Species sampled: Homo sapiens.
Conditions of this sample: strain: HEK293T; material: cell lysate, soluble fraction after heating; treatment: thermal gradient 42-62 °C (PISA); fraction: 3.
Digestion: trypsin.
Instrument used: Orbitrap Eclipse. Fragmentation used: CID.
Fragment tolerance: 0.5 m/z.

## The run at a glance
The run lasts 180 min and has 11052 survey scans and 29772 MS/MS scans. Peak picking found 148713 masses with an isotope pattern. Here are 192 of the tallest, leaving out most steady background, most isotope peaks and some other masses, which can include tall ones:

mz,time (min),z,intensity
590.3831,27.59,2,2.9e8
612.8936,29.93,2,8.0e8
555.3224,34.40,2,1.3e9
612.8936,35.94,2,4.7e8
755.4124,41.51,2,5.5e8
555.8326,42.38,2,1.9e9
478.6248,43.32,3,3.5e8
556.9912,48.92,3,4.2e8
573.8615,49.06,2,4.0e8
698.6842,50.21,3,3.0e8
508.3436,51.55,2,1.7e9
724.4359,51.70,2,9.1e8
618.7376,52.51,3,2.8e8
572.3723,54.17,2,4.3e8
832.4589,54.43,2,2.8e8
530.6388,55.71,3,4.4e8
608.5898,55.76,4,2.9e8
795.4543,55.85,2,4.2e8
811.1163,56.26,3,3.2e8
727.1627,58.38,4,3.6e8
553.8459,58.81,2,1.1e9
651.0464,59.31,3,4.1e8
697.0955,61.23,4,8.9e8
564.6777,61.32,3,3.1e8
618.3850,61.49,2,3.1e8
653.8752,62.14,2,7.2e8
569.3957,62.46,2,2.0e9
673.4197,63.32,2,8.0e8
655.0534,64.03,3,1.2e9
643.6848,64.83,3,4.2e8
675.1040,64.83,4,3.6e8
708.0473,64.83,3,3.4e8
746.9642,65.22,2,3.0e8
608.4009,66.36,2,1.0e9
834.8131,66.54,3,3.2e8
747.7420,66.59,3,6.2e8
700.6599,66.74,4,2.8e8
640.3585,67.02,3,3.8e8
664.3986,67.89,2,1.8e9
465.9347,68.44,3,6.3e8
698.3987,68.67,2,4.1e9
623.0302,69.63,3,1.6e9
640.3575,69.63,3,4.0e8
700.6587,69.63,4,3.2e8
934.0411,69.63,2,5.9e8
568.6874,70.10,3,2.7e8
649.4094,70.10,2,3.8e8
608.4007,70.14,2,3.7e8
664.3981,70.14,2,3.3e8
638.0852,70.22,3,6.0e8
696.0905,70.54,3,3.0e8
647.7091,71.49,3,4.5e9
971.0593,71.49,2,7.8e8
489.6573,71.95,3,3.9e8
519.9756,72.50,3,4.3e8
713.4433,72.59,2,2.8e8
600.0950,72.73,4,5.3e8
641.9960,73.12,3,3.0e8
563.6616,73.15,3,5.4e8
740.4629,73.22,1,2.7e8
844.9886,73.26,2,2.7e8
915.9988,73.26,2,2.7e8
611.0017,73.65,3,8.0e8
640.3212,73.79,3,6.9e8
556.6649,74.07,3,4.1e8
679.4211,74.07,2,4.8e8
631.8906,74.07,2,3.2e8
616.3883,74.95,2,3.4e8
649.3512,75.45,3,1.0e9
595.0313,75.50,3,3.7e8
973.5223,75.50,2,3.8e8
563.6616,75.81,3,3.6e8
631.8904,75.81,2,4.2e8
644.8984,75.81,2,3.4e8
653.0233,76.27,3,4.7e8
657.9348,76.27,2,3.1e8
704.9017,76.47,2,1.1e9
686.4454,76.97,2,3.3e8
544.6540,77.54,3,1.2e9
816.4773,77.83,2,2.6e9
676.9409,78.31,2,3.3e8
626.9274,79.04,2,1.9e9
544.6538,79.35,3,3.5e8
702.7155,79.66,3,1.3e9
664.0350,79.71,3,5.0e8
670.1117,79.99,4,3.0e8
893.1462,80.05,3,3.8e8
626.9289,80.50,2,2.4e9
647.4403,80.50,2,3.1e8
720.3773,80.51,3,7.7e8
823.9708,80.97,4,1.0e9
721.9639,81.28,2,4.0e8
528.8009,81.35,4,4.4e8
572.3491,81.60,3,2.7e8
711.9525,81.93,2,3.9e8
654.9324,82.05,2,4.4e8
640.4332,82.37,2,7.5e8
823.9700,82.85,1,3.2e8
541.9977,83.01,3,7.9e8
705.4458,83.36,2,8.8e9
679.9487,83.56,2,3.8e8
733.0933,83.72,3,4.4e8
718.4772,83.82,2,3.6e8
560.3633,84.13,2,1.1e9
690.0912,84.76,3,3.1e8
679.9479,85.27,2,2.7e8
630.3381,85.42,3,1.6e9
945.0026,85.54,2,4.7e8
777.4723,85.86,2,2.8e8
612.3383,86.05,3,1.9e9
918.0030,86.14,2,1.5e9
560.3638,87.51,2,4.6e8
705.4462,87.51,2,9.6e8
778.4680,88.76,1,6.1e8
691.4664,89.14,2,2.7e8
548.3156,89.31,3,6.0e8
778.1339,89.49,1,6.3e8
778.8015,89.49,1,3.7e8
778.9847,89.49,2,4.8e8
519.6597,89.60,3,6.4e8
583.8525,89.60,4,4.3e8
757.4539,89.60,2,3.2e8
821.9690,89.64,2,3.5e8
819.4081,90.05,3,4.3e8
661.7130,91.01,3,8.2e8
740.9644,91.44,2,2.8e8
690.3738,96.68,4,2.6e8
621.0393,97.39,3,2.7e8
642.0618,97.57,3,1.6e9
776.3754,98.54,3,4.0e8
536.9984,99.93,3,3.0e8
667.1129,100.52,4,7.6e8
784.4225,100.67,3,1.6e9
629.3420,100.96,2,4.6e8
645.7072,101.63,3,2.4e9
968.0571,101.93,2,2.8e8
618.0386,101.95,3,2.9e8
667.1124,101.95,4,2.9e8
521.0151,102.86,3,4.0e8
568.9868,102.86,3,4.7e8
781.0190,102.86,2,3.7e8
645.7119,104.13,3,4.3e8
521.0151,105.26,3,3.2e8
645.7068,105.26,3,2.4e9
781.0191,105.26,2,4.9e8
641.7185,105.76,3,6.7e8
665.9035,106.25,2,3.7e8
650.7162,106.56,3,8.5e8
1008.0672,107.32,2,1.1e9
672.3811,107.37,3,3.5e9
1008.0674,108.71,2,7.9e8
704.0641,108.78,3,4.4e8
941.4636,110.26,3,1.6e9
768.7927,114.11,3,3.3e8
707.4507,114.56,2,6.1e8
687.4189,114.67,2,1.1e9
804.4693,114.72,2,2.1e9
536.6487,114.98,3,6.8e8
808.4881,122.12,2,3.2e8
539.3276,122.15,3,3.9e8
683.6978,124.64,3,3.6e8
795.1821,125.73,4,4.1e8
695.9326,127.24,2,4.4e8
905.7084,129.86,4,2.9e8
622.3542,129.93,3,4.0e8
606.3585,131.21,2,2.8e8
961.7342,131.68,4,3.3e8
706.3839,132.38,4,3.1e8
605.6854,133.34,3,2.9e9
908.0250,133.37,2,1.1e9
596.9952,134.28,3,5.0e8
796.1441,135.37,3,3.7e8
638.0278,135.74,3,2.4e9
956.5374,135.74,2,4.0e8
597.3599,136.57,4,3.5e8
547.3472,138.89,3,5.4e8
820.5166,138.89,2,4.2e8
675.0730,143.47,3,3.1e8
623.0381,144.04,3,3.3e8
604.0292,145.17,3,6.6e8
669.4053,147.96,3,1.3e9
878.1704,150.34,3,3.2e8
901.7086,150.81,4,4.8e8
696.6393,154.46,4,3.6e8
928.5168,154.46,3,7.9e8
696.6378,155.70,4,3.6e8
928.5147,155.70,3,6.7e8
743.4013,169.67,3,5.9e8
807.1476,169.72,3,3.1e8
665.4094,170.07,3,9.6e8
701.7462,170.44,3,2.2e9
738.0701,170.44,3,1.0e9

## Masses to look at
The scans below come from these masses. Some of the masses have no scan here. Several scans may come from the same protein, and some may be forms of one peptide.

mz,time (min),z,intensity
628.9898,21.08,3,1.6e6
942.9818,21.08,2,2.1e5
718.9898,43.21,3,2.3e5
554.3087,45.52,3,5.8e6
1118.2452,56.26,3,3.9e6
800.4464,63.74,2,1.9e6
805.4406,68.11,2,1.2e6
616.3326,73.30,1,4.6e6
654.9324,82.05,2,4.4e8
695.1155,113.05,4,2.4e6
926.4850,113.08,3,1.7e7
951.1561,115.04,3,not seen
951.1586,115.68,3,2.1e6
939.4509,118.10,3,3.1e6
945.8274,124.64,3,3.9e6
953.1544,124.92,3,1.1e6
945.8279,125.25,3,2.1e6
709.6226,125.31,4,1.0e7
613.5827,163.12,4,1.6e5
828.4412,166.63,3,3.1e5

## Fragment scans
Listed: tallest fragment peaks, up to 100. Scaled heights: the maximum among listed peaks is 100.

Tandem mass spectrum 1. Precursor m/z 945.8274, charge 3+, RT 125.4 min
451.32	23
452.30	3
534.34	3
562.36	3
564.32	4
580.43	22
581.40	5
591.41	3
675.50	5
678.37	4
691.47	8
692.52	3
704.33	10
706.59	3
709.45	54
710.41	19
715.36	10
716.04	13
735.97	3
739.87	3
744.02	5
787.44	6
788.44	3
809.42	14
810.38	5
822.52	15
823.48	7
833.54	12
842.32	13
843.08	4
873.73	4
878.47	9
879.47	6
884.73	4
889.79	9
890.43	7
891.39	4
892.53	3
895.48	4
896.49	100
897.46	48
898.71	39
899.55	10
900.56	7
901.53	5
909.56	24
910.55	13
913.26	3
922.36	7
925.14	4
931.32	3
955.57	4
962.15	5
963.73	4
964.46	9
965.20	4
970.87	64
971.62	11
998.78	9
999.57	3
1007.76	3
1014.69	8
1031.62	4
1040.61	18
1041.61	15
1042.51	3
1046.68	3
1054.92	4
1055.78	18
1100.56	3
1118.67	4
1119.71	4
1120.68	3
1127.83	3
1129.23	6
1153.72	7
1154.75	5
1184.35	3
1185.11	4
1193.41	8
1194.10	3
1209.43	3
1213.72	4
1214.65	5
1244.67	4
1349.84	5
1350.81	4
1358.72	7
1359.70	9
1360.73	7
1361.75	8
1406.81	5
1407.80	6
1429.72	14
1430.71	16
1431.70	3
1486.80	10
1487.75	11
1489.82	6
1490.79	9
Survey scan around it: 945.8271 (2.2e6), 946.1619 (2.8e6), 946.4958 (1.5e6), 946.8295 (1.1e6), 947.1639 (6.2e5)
What each peak is: 451.32 -> y1 +K[TMTpro] | 580.43 -> y2 +E | 709.45 -> y3 +E | 822.52 -> y4 +I | 909.56 -> y5 +S | 1040.61 -> y6 +M | 1153.72 -> y7 +I | 1349.84 -> y9 +PV | 1406.81 -> y10 +G | 704.33 -> y10++ | 970.87 -> y16++ | 564.32 -> b2 +[TMTpro]-QM | 678.37 -> b3 +N | 809.42 -> b4 +M | 896.49 -> b5 +S | 1244.67 -> b9 | 1358.72 -> b10 +N | 1429.72 -> b11 +A | 715.36 -> b11++ | 1486.80 -> b12 +G | 842.32 -> b14++ +PV | 964.46 -> b16++ +IM | 562.36 -> y2-H2O | 691.47 -> y3-H2O | 878.47 -> b5-H2O | 889.79 -> b15-H2O++ | 998.78 -> b17-H2O++ | 452.30 -> y1 13C | 581.40 -> y2 13C | 710.41 -> y3 13C | 810.38 -> b4 13C | 823.48 -> y4 13C | 897.46 -> b5 13C | 910.55 -> y5 13C | 1041.61 -> y6 13C | 1154.75 -> y7 13C | 1350.81 -> y9 13C | 1407.80 -> y10 13C | 1430.71 -> b11 13C | 1487.75 -> b12 13C
Peptide call: [TMTpro]-QMNMSPPPGNAGPVIMSIEEK[TMTpro]
Confidence: firm
Protein: Polyadenylate-binding protein 2 (PABPN1, Q86U42) (or a close relative)

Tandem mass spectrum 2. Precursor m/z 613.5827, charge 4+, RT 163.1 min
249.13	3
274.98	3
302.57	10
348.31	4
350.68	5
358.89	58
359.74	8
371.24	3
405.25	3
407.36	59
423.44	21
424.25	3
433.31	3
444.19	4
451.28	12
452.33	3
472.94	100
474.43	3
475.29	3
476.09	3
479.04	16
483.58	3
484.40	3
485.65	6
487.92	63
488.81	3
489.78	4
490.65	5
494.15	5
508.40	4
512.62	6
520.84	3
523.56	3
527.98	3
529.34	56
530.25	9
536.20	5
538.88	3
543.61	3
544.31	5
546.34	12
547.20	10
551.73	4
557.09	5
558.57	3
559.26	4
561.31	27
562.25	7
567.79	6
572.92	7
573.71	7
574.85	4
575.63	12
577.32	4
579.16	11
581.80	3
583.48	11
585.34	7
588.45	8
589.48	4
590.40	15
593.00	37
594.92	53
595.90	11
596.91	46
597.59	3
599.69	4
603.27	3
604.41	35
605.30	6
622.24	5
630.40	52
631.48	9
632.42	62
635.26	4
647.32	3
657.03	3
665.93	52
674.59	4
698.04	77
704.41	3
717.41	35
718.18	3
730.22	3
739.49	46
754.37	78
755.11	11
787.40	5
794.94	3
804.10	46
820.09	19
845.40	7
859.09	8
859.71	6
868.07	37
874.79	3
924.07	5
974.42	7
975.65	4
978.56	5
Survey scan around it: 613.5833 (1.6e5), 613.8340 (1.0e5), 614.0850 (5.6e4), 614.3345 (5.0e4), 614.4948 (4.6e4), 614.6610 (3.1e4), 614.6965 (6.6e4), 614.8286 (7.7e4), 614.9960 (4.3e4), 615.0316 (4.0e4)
What each peak is: 451.28 -> y1 +K[TMTpro] | 358.89 -> y3++ +HQ | 407.36 -> y4++ +P | 472.94 -> y5++ +M | 529.34 -> y6++ +L | 594.92 -> y7++ +M | 630.40 -> y8++ +A | 665.93 -> y9++ +A | 739.49 -> y10++ +F | 804.10 -> y11++ +E | 868.07 -> y12++ +Q | 604.41 -> b3 +[TMTpro]-GNQ | 717.41 -> b4 +L | 845.40 -> b5 +Q | 423.44 -> b5++ | 596.91 -> b8++ +EFA | 632.42 -> b9++ +A | 698.04 -> b10++ +M | 754.37 -> b11++ +L | 820.09 -> b12++ +M | 859.09 -> y12-H2O++ | 561.31 -> y2-H2O or b7++ | 579.16 -> y12+++ or y2 | 452.33 -> y1 13C | 605.30 -> b3 13C
Peptide call: [TMTpro]-GNQLQEFAAMLMPHQK[TMTpro]
Confidence: firm
Protein: COP9 signalosome complex subunit 4 (COPS4, Q9BT78)

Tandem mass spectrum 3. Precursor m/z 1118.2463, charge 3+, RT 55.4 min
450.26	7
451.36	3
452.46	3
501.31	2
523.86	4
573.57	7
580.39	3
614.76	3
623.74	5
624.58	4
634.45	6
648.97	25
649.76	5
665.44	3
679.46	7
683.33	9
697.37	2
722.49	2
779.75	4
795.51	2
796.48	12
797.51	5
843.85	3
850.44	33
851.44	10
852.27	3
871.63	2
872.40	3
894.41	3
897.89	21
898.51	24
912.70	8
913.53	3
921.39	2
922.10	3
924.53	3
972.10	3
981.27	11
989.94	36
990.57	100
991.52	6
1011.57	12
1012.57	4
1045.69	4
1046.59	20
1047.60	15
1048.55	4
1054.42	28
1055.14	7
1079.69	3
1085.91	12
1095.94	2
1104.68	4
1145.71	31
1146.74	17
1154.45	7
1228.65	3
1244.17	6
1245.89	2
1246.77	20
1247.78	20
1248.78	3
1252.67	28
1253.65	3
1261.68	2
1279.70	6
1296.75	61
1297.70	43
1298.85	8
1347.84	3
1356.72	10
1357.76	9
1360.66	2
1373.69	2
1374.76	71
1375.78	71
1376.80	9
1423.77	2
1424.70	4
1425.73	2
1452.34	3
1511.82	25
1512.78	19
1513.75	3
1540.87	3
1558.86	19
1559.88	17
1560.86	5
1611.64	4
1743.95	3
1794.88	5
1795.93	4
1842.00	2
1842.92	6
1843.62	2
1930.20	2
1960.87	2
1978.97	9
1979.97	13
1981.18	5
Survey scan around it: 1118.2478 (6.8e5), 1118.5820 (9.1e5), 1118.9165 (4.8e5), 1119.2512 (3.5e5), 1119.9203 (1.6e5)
What each peak is: 580.39 -> y2 +EK[TMTpro] | 796.48 -> y4 +SE | 924.53 -> y5 +Q | 1011.57 -> y6 +S | 1296.75 -> y9 +PST | 648.97 -> y9++ | 1424.70 -> y10 +Q | 1511.82 -> y11 +S | 1794.88 -> y14 +PSV | 897.89 -> y14++ | 1978.97 -> y16 +PS | 989.94 -> y16++ | 1054.42 -> y17++ +Q | 1104.68 -> y18++ +T | 634.45 -> b3 +[TMTpro]-TEV | 850.44 -> b5 +SE | 1046.59 -> b7 +PV | 1145.71 -> b8 +V | 1246.77 -> b9 +T | 1374.76 -> b10 +Q | 1558.86 -> b12 +PS | 1842.00 -> b15 +PSV | 981.27 -> y16-H2O++ | 1356.72 -> b10-H2O | 1540.87 -> b12-H2O | 912.70 -> b15-H2O++ | 797.51 -> y4 13C | 851.44 -> b5 13C | 1012.57 -> y6 13C | 1047.60 -> b7 13C | 1146.74 -> b8 13C | 1297.70 -> y9 13C | 1375.78 -> b10 13C | 1425.73 -> y10 13C | 1512.78 -> y11 13C | 1559.88 -> b12 13C | 1795.93 -> y14 13C | 1979.97 -> y16 13C
Peptide call: [TMTpro]-TEVSEPVVTQPSPSVSQPSTSQSEEK[TMTpro]
Confidence: firm
Protein: AN1-type zinc finger protein 5 (ZFAND5, O76080)

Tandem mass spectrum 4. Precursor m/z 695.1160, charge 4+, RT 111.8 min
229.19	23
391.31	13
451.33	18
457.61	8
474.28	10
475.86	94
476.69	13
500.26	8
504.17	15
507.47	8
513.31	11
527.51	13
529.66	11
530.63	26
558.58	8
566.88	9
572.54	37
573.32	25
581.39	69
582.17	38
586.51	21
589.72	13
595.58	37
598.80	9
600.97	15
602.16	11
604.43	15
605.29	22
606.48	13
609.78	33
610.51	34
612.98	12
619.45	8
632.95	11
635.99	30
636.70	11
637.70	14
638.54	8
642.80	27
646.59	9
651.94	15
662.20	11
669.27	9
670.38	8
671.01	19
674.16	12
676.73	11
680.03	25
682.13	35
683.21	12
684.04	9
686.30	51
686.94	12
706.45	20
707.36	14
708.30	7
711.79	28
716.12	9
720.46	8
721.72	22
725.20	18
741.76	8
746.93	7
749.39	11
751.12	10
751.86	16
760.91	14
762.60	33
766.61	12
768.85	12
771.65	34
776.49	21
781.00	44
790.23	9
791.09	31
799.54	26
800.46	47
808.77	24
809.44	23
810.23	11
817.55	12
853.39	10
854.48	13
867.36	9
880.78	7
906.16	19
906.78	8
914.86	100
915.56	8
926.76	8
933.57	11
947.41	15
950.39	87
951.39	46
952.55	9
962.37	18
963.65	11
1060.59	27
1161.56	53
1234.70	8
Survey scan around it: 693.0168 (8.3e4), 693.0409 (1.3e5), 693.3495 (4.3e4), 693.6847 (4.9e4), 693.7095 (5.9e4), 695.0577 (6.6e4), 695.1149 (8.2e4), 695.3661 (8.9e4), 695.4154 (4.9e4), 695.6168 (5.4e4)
What each peak is: 391.31 -> y3 +TDR | 504.17 -> y4 +L | 605.29 -> y5 +T | 706.45 -> y6 +T | 853.39 -> y7 +F | 950.39 -> y8 +P | 475.86 -> y8++ | 1161.56 -> y10 +PN | 581.39 -> y10++ | 609.78 -> y11++ +G | 586.51 -> b7++ | 635.99 -> b8++ +V | 914.86 -> b14++ | 771.65 -> b11-H2O++ | 951.39 -> y8 13C
Peptide call: [TMTpro]-EYQPHVIVSTTGPNPFTTLTDR
Confidence: firm
Protein: Alpha-adducin (ADD1, P35611)

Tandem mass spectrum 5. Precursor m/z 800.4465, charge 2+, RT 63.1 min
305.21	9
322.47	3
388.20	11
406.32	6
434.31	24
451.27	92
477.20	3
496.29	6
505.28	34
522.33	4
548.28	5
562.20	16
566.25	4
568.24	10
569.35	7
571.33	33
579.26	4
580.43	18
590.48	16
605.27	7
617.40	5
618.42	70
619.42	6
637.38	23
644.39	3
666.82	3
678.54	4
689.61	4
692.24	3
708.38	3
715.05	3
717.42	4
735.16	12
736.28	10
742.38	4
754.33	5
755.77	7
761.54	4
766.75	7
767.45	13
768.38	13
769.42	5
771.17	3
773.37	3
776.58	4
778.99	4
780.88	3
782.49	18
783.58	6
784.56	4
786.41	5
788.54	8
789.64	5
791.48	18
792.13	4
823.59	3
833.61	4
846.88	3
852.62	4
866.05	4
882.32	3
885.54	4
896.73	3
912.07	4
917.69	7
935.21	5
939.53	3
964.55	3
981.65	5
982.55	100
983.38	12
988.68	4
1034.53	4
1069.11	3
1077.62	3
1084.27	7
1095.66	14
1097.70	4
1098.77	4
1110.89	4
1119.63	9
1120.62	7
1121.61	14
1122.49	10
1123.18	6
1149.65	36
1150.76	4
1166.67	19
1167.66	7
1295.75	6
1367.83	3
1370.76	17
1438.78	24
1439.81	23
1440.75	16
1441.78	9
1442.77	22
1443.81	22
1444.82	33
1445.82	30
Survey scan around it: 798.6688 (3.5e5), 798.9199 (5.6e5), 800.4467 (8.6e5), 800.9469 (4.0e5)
What each peak is: 451.27 -> y1 +K[TMTpro] | 885.54 -> y4 +TW[Dioxidation]D | 982.55 -> y5 +P | 1095.66 -> y6 +L | 1166.67 -> y7 +A | 434.31 -> b1 +[TMTpro]-E | 505.28 -> b2 +A | 618.42 -> b3 +L | 1034.53 -> b6 +PTW[Dioxidation] | 1149.65 -> b7 +D | 767.45 -> y3-NH3 | 964.55 -> y5-H2O | 1077.62 -> y6-H2O | 406.32 -> a1 | 590.48 -> a3 | 788.54 -> a5 | 1121.61 -> a7 | 791.48 -> precursor-H2O++ | 619.42 -> b3 13C | 983.38 -> y5 13C | 1150.76 -> b7 13C | 1167.66 -> y7 13C
Peptide call: [TMTpro]-EALPTW[Dioxidation]DK[TMTpro]
Confidence: good
Protein: COP9 signalosome complex subunit 4 (COPS4, Q9BT78)

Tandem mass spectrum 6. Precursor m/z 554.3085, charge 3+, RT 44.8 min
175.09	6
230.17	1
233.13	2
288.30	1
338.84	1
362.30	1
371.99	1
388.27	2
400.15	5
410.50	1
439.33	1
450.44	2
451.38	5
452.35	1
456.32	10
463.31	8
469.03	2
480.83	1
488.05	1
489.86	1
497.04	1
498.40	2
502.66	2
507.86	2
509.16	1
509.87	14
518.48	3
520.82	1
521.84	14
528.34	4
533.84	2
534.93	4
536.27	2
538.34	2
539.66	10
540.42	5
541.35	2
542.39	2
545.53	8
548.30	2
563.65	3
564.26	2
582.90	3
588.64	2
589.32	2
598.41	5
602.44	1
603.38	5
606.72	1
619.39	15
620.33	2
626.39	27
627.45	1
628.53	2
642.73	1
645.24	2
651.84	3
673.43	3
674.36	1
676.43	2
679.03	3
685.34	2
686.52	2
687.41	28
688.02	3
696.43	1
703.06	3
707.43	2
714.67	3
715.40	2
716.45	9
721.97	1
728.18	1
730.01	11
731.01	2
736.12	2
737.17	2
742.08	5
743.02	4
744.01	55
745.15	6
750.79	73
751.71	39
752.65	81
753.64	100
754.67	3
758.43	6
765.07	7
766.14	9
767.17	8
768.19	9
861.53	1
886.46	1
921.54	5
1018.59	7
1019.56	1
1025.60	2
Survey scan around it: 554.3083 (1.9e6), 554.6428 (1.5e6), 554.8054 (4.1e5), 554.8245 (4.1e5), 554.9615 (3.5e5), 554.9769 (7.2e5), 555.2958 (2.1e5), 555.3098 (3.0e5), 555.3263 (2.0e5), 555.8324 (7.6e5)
What each peak is: 175.09 -> y1 +R | 456.32 -> y4 +PAL | 619.39 -> y5 +Y | 518.48 -> y8++ +PYR | 628.53 -> y10++ +GY | 463.31 -> b2 +[TMTpro]-TG | 626.39 -> b3 +Y | 521.84 -> b6++ +PYR | 603.38 -> b7++ +Y | 651.84 -> b8++ +P | 687.41 -> b9++ +A | 744.01 -> b10++ +L | 758.43 -> y6-NH3 | 921.54 -> y7-NH3 | 1018.59 -> y8-NH3 | 598.41 -> a3 | 620.33 -> y5 13C | 627.45 -> b3 13C | 1019.56 -> y8-NH3 13C
Peptide call: [TMTpro]-TGYPYRYPALR
Confidence: firm
Protein: Alpha-adducin (ADD1, P35611)

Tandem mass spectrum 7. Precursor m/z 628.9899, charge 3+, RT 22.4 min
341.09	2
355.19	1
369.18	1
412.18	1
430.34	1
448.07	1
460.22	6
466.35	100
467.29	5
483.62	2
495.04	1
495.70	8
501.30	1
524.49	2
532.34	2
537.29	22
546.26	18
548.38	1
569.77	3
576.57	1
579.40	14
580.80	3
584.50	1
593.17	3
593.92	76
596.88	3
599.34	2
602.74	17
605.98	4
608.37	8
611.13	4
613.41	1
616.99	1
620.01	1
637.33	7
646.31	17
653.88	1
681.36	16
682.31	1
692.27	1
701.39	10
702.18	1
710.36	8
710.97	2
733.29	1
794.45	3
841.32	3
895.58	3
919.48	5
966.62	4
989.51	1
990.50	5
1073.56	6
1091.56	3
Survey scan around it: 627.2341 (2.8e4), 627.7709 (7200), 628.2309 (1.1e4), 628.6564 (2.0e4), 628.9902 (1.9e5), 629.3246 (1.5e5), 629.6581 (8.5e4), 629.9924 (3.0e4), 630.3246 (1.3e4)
What each peak is: 466.35 -> y4 | 681.36 -> y6 +SQ | 794.45 -> y7 +L | 895.58 -> y8 +T | 966.62 -> y9 +A | 579.40 -> b3 +[TMTpro]-GGC[Carbamidomethyl] | 919.48 -> b7 | 990.50 -> b8 +A | 495.70 -> b8++ | 1091.56 -> b9 +T | 546.26 -> b9++ | 602.74 -> b10++ +L | 646.31 -> b11++ +S | 710.36 -> b12++ +Q | 1073.56 -> b9-H2O | 537.29 -> b9-H2O++ | 593.92 -> b10-H2O++ | 637.33 -> b11-H2O++ | 701.39 -> b12-H2O++ | 467.29 -> y4 13C | 682.31 -> y6 13C
Peptide call: [TMTpro]-GGC[Carbamidomethyl]PGGEATLSQPPPR
Confidence: firm
Protein: Transcription factor BTF3 (BTF3, P20290)

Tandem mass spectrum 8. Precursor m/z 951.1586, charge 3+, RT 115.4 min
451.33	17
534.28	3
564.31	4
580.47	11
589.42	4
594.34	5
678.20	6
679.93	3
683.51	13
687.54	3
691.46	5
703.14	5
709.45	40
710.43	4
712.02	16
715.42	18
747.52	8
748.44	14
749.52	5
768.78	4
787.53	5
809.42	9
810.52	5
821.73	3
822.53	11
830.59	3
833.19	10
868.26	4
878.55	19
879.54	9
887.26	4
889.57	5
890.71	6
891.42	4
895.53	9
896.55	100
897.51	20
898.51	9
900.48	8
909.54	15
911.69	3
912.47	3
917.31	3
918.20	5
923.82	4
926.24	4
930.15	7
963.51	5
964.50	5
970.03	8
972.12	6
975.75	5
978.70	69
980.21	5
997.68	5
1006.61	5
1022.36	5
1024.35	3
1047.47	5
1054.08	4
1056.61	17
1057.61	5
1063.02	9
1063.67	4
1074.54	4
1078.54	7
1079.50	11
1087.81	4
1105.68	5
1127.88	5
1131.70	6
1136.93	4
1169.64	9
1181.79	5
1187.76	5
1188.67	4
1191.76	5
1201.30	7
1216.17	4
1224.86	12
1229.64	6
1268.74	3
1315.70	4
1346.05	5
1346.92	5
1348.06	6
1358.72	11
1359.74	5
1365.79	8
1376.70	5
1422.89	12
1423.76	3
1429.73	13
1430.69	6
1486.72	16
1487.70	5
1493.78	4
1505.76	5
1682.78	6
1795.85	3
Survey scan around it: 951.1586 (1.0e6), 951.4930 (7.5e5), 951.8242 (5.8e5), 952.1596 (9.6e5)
Compared with scan 1, this peptide measures about 15.99 Da heavier. Shared peaks include scan 1's b11, b11++, b12, y1, y2, y3, y4 and y5. Moved by the same mass, divided by the ion's charge: that scan's b16++ to 972.12, y6 to 1056.61, y7 to 1169.64, y9 to 1365.79, y10 to 1422.89.
What each peak is: 451.33 -> y1 +K[TMTpro] | 580.47 -> y2 +E | 709.45 -> y3 +E | 822.53 -> y4 +I | 909.54 -> y5 +S | 1056.61 -> y6 +M[Oxidation] | 1169.64 -> y7 +I | 1268.74 -> y8 +V | 1365.79 -> y9 +P | 683.51 -> y9++ | 1422.89 -> y10 +G | 712.02 -> y10++ | 1493.78 -> y11 +A | 747.52 -> y11++ | 930.15 -> y15++ | 978.70 -> y16++ +P | 1087.81 -> y18++ +MS | 564.31 -> b2 +[TMTpro]-QM | 809.42 -> b4 +NM | 896.55 -> b5 +S | 1187.76 -> b8 +PPP | 1358.72 -> b10 +GN | 679.93 -> b10++ | 1429.73 -> b11 +A | 715.42 -> b11++ | 1486.72 -> b12 +G | 1682.78 -> b14 +PV | 972.12 -> b16++ +IM[Oxidation] | 691.46 -> y3-H2O | 878.55 -> b5-H2O | 1063.02 -> b18-H2O++ | 833.19 -> y13++ or b14-H2O++ | 710.43 -> y3 13C | 810.52 -> b4 13C | 879.54 -> b5-H2O 13C | 897.51 -> b5 13C | 1057.61 -> y6 13C | 1188.67 -> b8 13C | 1359.74 -> b10 13C | 1423.76 -> y10 13C | 1430.69 -> b11 13C | 1487.70 -> b12 13C
Peptide call: [TMTpro]-QMNMSPPPGNAGPVIM[Oxidation]SIEEK[TMTpro]
Confidence: firm
Protein: Polyadenylate-binding protein 2 (PABPN1, Q86U42) (or a close relative)

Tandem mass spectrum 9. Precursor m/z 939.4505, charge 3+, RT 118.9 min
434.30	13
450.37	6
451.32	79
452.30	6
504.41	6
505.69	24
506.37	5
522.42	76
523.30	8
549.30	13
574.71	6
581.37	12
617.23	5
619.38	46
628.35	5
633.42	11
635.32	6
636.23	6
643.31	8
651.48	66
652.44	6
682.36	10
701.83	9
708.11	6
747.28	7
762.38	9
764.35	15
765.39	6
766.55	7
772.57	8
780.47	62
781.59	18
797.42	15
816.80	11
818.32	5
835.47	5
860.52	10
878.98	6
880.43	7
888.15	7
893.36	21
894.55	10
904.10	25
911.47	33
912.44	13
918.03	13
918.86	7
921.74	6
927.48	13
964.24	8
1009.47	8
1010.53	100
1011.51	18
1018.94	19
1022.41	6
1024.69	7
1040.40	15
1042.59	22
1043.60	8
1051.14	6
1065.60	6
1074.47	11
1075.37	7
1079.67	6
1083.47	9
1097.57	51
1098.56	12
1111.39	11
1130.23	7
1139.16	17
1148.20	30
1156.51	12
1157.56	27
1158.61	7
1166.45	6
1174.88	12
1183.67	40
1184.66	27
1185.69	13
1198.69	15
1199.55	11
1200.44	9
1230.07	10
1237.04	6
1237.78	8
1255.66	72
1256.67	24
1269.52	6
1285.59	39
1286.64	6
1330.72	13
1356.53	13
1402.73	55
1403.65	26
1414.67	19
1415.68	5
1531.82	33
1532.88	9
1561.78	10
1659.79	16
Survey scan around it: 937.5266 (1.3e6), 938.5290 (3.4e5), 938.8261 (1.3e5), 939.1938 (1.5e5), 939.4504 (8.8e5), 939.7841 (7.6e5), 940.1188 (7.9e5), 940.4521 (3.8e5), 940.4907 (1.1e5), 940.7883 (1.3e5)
What each peak is: 451.32 -> y1 +K[TMTpro] | 522.42 -> y2 +A | 651.48 -> y3 +E | 780.47 -> y4 +E | 927.48 -> y5 +F | 1042.59 -> y6 +D | 1157.56 -> y7 +D | 1285.59 -> y8 +Q | 643.31 -> y8++ | 1414.67 -> y9 +E | 708.11 -> y9++ | 1561.78 -> y10 +F | 816.80 -> y11++ +A | 860.52 -> y12++ +S | 904.10 -> y13++ +S | 434.30 -> b1 +[TMTpro]-E | 581.37 -> b2 +F | 682.36 -> b3 +T | 797.42 -> b4 +D | 911.47 -> b5 +N | 1097.57 -> b7 +VS | 1255.66 -> b9 +SA | 628.35 -> b9++ | 1402.73 -> b10 +F | 701.83 -> b10++ | 1531.82 -> b11 +E | 766.55 -> b11++ | 1659.79 -> b12 +Q | 888.15 -> b13++ +D | 1018.94 -> b15++ +DF | 1083.47 -> b16++ +E | 1148.20 -> b17++ +E | 1183.67 -> b18++ +A | 504.41 -> y2-H2O | 633.42 -> y3-H2O | 772.57 -> y10-H2O++ | 893.36 -> b5-H2O | 619.38 -> b9-H2O++ | 878.98 -> b13-H2O++ | 1074.47 -> b16-H2O++ | 1139.16 -> b17-H2O++ | 1010.53 -> b6 or y15++ | 452.30 -> y1 13C | 523.30 -> y2 13C | 652.44 -> y3 13C | 894.55 -> b5-H2O 13C | 912.44 -> b5 13C | 1043.60 -> y6 13C | 1098.56 -> b7 13C | 1158.61 -> y7 13C | 1256.67 -> b9 13C | 1286.64 -> y8 13C | 1403.65 -> b10 13C | 1415.68 -> y9 13C | 1532.88 -> b11 13C
Peptide call: [TMTpro]-EFTDNVSSAFEQDDFEEAK[TMTpro]
Confidence: firm
Protein: Iron-sulfur cluster co-chaperone protein HscB (HSCB, Q8IWL3)

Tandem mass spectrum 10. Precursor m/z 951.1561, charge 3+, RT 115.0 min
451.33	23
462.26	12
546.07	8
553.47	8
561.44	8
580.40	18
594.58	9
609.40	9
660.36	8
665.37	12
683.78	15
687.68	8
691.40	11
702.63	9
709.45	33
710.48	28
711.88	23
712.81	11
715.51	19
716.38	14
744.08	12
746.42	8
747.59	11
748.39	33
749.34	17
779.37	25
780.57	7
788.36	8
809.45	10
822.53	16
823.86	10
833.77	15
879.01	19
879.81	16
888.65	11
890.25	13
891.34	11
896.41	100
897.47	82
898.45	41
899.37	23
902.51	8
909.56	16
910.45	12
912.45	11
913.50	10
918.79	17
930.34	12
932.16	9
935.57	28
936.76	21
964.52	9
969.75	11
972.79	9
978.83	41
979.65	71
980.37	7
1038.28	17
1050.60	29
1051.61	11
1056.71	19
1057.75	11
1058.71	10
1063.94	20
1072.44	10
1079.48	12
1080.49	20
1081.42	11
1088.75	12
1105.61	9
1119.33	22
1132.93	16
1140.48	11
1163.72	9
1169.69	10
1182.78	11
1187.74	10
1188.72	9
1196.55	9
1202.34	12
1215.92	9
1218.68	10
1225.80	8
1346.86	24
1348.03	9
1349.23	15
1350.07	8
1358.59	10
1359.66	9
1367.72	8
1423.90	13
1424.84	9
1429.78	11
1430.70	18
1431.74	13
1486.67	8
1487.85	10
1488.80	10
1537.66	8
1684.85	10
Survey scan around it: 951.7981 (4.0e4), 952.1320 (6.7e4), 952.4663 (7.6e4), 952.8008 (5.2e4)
Same precursor as scan 8 and at about the same time. The peaks in common include scan 8's y4, y5, y6, y7, y10++, y11++, y15++ and y16++.
What each peak is: 451.33 -> y1 +K[TMTpro] | 580.40 -> y2 +E | 709.45 -> y3 +E | 822.53 -> y4 +I | 909.56 -> y5 +S | 1056.71 -> y6 +M[Oxidation] | 1169.69 -> y7 +I | 711.88 -> y10++ +GPV | 747.59 -> y11++ +A | 930.34 -> y15++ | 978.83 -> y16++ +P | 809.45 -> b4 | 896.41 -> b5 +S | 546.07 -> b7++ +PP | 1358.59 -> b10 +PGN | 1429.78 -> b11 +A | 715.51 -> b11++ | 1486.67 -> b12 +G | 744.08 -> b12++ | 691.40 -> y3-H2O | 660.36 -> b3-H2O | 910.45 -> y5 13C | 1057.75 -> y6 13C | 1359.66 -> b10 13C
Peptide call: [TMTpro]-QMNMSPPPGNAGPVIM[Oxidation]SIEEK[TMTpro]
Confidence: firm
Protein: Polyadenylate-binding protein 2 (PABPN1, Q86U42) (or a close relative)

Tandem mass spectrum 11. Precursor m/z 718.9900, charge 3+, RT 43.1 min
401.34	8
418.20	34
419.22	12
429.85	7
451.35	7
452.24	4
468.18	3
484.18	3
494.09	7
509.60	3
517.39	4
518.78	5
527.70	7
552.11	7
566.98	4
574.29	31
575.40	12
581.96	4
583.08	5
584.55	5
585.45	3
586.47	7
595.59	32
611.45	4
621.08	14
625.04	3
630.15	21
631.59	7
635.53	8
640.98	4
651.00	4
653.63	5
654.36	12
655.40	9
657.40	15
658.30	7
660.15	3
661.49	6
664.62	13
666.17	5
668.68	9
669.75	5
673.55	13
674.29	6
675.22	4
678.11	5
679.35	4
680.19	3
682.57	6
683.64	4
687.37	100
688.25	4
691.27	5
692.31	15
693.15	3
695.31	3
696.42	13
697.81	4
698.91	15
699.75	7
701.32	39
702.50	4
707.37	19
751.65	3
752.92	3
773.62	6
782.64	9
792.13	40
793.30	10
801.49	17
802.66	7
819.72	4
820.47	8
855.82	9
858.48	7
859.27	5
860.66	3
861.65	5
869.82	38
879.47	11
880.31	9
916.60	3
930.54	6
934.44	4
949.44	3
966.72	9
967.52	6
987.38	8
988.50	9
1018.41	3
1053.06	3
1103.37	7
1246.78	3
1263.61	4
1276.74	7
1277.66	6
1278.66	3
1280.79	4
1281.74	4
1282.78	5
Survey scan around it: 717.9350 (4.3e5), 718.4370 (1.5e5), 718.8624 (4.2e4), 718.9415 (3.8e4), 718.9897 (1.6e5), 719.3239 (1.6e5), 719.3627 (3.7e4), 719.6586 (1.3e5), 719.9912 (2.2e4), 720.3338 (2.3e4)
What each peak is: 418.20 -> y3 +ENR | 517.39 -> y4 +V | 574.29 -> y5 +G | 879.47 -> y8 +SAM[Oxidation] | 468.18 -> b1 +[TMTpro]-Y | 654.36 -> b3 +DA | 801.49 -> b4 +F | 858.48 -> b5 +G | 987.38 -> b6 +E | 595.59 -> b8++ +DS | 869.82 -> b14++ | 673.55 -> b10-H2O++ | 782.64 -> b12-H2O++ | 419.22 -> y3 13C | 575.40 -> y5 13C | 802.66 -> b4 13C
Peptide call: [TMTpro]-YDAFGEDSSSAM[Oxidation]GVENR
Confidence: firm
Protein: Nucleolar protein 58 (NOP58, Q9Y2X3)

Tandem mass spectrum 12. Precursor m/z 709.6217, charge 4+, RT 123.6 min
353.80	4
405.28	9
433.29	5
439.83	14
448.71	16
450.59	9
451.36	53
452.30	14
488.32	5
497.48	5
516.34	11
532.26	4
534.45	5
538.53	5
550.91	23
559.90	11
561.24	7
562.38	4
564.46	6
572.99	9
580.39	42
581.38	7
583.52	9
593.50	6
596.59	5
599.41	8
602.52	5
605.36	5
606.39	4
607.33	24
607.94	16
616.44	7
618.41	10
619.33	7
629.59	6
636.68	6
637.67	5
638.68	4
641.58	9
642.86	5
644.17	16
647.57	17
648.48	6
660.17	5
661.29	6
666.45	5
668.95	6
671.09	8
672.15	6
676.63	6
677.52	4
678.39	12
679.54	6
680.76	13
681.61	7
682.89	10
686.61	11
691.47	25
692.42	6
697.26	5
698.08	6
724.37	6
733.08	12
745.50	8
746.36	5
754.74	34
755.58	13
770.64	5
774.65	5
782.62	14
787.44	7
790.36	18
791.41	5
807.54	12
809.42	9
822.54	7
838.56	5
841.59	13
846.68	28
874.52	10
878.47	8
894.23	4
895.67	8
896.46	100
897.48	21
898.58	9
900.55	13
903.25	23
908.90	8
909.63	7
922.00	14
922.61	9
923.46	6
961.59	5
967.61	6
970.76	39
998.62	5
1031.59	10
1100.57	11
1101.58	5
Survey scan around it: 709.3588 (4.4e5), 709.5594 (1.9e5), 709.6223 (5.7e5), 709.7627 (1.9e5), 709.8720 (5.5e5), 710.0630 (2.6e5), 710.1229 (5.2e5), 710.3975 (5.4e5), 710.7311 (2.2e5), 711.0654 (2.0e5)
The same neutral mass as scan 1, in a different charge state, but 2 min earlier. The peaks in common include that scan's b3, b4, b5, y1, y2, y4, y5 and y16++.
What each peak is: 451.36 -> y1 +K[TMTpro] | 580.39 -> y2 +E | 822.54 -> y4 +IE | 909.63 -> y5 +S | 922.00 -> y15++ | 970.76 -> y16++ +P | 564.46 -> b2 +[TMTpro]-QM | 678.39 -> b3 +N | 809.42 -> b4 +M | 896.46 -> b5 +S | 691.47 -> y3-H2O | 878.47 -> b5-H2O | 405.28 -> a1 or b4++ | 452.30 -> y1 13C | 581.38 -> y2 13C | 679.54 -> b3 13C | 897.48 -> b5 13C
Peptide call: [TMTpro]-QMNMSPPPGNAGPVIMSIEEK[TMTpro]
Confidence: firm
Protein: Polyadenylate-binding protein 2 (PABPN1, Q86U42) (or a close relative)

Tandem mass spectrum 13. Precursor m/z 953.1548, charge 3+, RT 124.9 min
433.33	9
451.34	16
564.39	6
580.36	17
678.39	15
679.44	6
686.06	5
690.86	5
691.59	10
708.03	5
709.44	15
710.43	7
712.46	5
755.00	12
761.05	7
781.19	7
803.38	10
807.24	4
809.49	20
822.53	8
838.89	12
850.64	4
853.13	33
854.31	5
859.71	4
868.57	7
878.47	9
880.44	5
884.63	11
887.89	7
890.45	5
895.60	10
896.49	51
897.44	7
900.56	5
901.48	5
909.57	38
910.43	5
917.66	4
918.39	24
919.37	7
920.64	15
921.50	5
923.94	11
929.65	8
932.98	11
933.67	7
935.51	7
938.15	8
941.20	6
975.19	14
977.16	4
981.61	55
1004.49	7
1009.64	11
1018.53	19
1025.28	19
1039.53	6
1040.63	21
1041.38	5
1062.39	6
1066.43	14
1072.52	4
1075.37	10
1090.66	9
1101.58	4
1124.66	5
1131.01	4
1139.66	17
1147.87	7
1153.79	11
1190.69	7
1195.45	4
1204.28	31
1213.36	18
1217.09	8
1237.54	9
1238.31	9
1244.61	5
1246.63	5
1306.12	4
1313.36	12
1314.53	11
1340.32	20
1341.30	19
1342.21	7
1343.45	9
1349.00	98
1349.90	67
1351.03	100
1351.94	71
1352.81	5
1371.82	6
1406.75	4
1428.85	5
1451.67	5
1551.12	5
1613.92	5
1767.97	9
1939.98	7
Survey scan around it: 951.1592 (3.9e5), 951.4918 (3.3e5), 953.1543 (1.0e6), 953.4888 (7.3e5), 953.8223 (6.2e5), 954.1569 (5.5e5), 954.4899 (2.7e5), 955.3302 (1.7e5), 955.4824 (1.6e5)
What each peak is: nothing assigned
Peptide call: no confident match

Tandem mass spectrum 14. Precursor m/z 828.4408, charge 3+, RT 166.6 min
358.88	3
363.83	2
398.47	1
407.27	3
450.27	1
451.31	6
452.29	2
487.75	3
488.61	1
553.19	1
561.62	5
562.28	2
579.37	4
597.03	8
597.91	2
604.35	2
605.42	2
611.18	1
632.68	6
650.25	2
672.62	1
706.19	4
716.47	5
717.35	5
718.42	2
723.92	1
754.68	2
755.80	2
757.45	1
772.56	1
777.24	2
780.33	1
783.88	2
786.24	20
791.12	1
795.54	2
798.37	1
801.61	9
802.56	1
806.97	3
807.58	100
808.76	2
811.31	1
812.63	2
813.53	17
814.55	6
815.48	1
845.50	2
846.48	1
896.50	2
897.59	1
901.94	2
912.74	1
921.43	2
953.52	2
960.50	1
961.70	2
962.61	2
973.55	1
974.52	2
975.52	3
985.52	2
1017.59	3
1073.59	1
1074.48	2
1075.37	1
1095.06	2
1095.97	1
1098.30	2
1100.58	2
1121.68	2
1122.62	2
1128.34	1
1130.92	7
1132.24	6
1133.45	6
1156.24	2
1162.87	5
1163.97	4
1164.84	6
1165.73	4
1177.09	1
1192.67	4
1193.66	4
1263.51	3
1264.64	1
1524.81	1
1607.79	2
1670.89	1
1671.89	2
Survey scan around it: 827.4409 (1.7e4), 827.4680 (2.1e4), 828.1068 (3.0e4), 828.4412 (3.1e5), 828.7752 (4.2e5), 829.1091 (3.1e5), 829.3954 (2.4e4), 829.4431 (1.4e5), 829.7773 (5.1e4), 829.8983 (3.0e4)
Compared with scan 2, this peptide measures about 32.00 Da heavier. Recurring here: scan 2's b3, b4, b8++, y1, y3++ and y4++.
What each peak is: 451.31 -> y1 +K[TMTpro] | 579.37 -> y2 +Q | 716.47 -> y3 +H | 358.88 -> y3++ | 813.53 -> y4 +P | 407.27 -> y4++ | 604.35 -> b3 +[TMTpro]-GNQ | 717.35 -> b4 +L | 974.52 -> b6 +QE | 1121.68 -> b7 +F | 1192.67 -> b8 +A | 597.03 -> b8++ | 795.54 -> y4-H2O | 452.29 -> y1 13C | 718.42 -> b4 13C | 814.55 -> y4 13C | 1193.66 -> b8 13C
Peptide call: [TMTpro]-GNQLQEFAAM[Oxidation]LM[Oxidation]PHQK[TMTpro]
Confidence: good
Protein: COP9 signalosome complex subunit 4 (COPS4, Q9BT78)

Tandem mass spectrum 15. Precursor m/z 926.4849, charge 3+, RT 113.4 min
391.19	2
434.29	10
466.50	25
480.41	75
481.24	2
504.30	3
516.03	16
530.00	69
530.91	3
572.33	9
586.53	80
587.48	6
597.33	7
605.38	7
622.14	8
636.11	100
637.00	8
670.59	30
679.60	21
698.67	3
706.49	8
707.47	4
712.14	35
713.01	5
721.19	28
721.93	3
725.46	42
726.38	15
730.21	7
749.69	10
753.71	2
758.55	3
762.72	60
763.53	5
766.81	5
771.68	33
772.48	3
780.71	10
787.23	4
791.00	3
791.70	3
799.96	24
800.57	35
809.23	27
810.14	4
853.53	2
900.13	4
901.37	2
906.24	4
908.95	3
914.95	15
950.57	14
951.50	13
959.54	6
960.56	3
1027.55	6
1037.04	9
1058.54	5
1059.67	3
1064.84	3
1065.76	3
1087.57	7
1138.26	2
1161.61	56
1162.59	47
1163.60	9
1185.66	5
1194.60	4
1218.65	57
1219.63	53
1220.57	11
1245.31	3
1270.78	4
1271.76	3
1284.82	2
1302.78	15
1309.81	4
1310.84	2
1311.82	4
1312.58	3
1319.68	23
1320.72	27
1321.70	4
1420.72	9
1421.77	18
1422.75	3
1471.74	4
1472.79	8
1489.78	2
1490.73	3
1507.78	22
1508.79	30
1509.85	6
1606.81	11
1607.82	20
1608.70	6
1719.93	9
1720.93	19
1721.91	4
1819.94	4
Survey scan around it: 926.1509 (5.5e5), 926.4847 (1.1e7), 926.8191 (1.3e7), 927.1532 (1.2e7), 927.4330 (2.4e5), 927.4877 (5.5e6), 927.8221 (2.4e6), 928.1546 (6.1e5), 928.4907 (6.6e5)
Same neutral mass as scan 4, at another charge, but 2 min later. Shared peaks include that scan's b14++, y3, y4, y5, y6, y7, y8 and y10.
What each peak is: 391.19 -> y3 +TDR | 504.30 -> y4 +L | 605.38 -> y5 +T | 706.49 -> y6 +T | 853.53 -> y7 +F | 950.57 -> y8 +P | 1161.61 -> y10 +PN | 1218.65 -> y11 +G | 1319.68 -> y12 +T | 1420.72 -> y13 +T | 1507.78 -> y14 +S | 1606.81 -> y15 +V | 1719.93 -> y16 +I | 434.29 -> b1 +[TMTpro]-E | 597.33 -> b2 +Y | 725.46 -> b3 +Q | 959.54 -> b5 +PH | 480.41 -> b5++ | 1058.54 -> b6 +V | 530.00 -> b6++ | 586.53 -> b7++ +I | 1270.78 -> b8 +V | 636.11 -> b8++ | 679.60 -> b9++ +S | 780.71 -> b11++ +TT | 809.23 -> b12++ +G | 914.95 -> b14++ +PN | 1037.04 -> b16++ +PF | 1489.78 -> y14-H2O | 1490.73 -> y14-NH3 | 670.59 -> b9-H2O++ | 771.68 -> b11-H2O++ | 799.96 -> b12-H2O++ | 726.38 -> b3 13C | 960.56 -> b5 13C | 1059.67 -> b6 13C | 1162.59 -> y10 13C | 1219.63 -> y11 13C | 1271.76 -> b8 13C
Peptide call: [TMTpro]-EYQPHVIVSTTGPNPFTTLTDR
Confidence: firm
Protein: Alpha-adducin (ADD1, P35611)

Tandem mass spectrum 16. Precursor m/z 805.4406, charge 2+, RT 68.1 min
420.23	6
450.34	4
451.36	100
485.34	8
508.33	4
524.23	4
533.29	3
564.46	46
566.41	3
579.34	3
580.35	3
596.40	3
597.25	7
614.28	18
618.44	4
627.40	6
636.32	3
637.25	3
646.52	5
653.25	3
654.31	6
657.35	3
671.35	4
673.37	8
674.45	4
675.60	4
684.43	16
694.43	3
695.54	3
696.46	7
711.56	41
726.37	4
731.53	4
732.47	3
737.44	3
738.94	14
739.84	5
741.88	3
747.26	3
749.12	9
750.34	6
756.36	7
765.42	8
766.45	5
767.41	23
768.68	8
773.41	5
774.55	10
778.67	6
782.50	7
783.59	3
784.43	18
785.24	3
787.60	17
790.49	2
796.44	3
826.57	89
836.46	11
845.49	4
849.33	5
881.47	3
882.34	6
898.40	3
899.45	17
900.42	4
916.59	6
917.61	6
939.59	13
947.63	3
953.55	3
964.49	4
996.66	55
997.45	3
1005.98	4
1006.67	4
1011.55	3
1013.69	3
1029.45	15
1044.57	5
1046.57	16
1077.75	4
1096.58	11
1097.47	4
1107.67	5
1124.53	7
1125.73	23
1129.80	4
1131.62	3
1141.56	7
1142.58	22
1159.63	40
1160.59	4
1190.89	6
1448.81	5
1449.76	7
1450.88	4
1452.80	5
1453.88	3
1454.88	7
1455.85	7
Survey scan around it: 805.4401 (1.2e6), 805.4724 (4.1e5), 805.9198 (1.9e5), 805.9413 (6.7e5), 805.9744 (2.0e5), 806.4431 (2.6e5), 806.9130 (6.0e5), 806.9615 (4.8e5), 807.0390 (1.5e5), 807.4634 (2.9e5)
What each peak is: 451.36 -> y1 +K[TMTpro] | 564.46 -> y2 +I | 711.56 -> y3 +F | 826.57 -> y4 +D | 939.59 -> y5 +I | 996.66 -> y6 +G | 1125.73 -> y7 +E | 684.43 -> y9++ +NQ | 749.12 -> y10++ +E | 485.34 -> b4 | 614.28 -> b5 +E | 671.35 -> b6 +G | 784.43 -> b7 +I | 899.45 -> b8 +D | 1046.57 -> b9 +F | 1159.63 -> b10 +I | 1107.67 -> y7-H2O | 596.40 -> b5-H2O | 597.25 -> b5-NH3 | 653.25 -> b6-H2O | 654.31 -> b6-NH3 | 767.41 -> b7-NH3 | 881.47 -> b8-H2O | 882.34 -> b8-NH3 | 1029.45 -> b9-NH3 | 1141.56 -> b10-H2O | 1142.58 -> b10-NH3 | 1131.62 -> a10 | 785.24 -> b7 13C | 900.42 -> b8 13C | 1160.59 -> b10 13C
Peptide call: LENQEGIDFIK[TMTpro]
Confidence: firm
Protein: Spindle and kinetochore-associated protein 3 (SKA3, Q8IX90)

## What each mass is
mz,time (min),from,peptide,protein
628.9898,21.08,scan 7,[TMTpro]-GGC[Carbamidomethyl]PGGEATLSQPPPR,BTF3
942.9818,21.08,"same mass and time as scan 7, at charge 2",[TMTpro]-GGC[Carbamidomethyl]PGGEATLSQPPPR,BTF3
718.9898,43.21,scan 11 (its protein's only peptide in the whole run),[TMTpro]-YDAFGEDSSSAM[Oxidation]GVENR,NOP58 (rests on one peptide)
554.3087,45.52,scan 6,[TMTpro]-TGYPYRYPALR,ADD1
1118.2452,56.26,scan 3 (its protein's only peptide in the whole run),[TMTpro]-TEVSEPVVTQPSPSVSQPSTSQSEEK[TMTpro],ZFAND5 (rests on one peptide)
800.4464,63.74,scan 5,[TMTpro]-EALPTW[Dioxidation]DK[TMTpro],COPS4
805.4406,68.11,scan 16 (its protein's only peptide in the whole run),LENQEGIDFIK[TMTpro],SKA3 (rests on one peptide)
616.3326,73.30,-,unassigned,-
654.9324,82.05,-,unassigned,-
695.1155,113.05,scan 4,[TMTpro]-EYQPHVIVSTTGPNPFTTLTDR,ADD1
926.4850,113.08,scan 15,[TMTpro]-EYQPHVIVSTTGPNPFTTLTDR,ADD1
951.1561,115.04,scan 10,[TMTpro]-QMNMSPPPGNAGPVIM[Oxidation]SIEEK[TMTpro],PABPN1 (or a close relative)
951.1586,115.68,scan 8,[TMTpro]-QMNMSPPPGNAGPVIM[Oxidation]SIEEK[TMTpro],PABPN1 (or a close relative)
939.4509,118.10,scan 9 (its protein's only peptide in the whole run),[TMTpro]-EFTDNVSSAFEQDDFEEAK[TMTpro],HSCB (rests on one peptide)
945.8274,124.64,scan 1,[TMTpro]-QMNMSPPPGNAGPVIMSIEEK[TMTpro],PABPN1 (or a close relative)
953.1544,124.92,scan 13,unassigned,-
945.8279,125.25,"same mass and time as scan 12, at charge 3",[TMTpro]-QMNMSPPPGNAGPVIMSIEEK[TMTpro],PABPN1 (or a close relative)
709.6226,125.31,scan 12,[TMTpro]-QMNMSPPPGNAGPVIMSIEEK[TMTpro],PABPN1 (or a close relative)
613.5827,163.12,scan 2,[TMTpro]-GNQLQEFAAMLMPHQK[TMTpro],COPS4
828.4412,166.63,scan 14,[TMTpro]-GNQLQEFAAM[Oxidation]LM[Oxidation]PHQK[TMTpro],COPS4

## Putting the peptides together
- Scans 2, 5 and 14: 2 peptides of COP9 signalosome complex subunit 4 (COPS4, Q9BT78). These scans cover residues 275-290 and 365-372 of its 406 residues.
- Scans 4, 6 and 15: 2 peptides of Alpha-adducin (ADD1, P35611). These scans cover residues 391-401 and 549-570 of its 737 residues.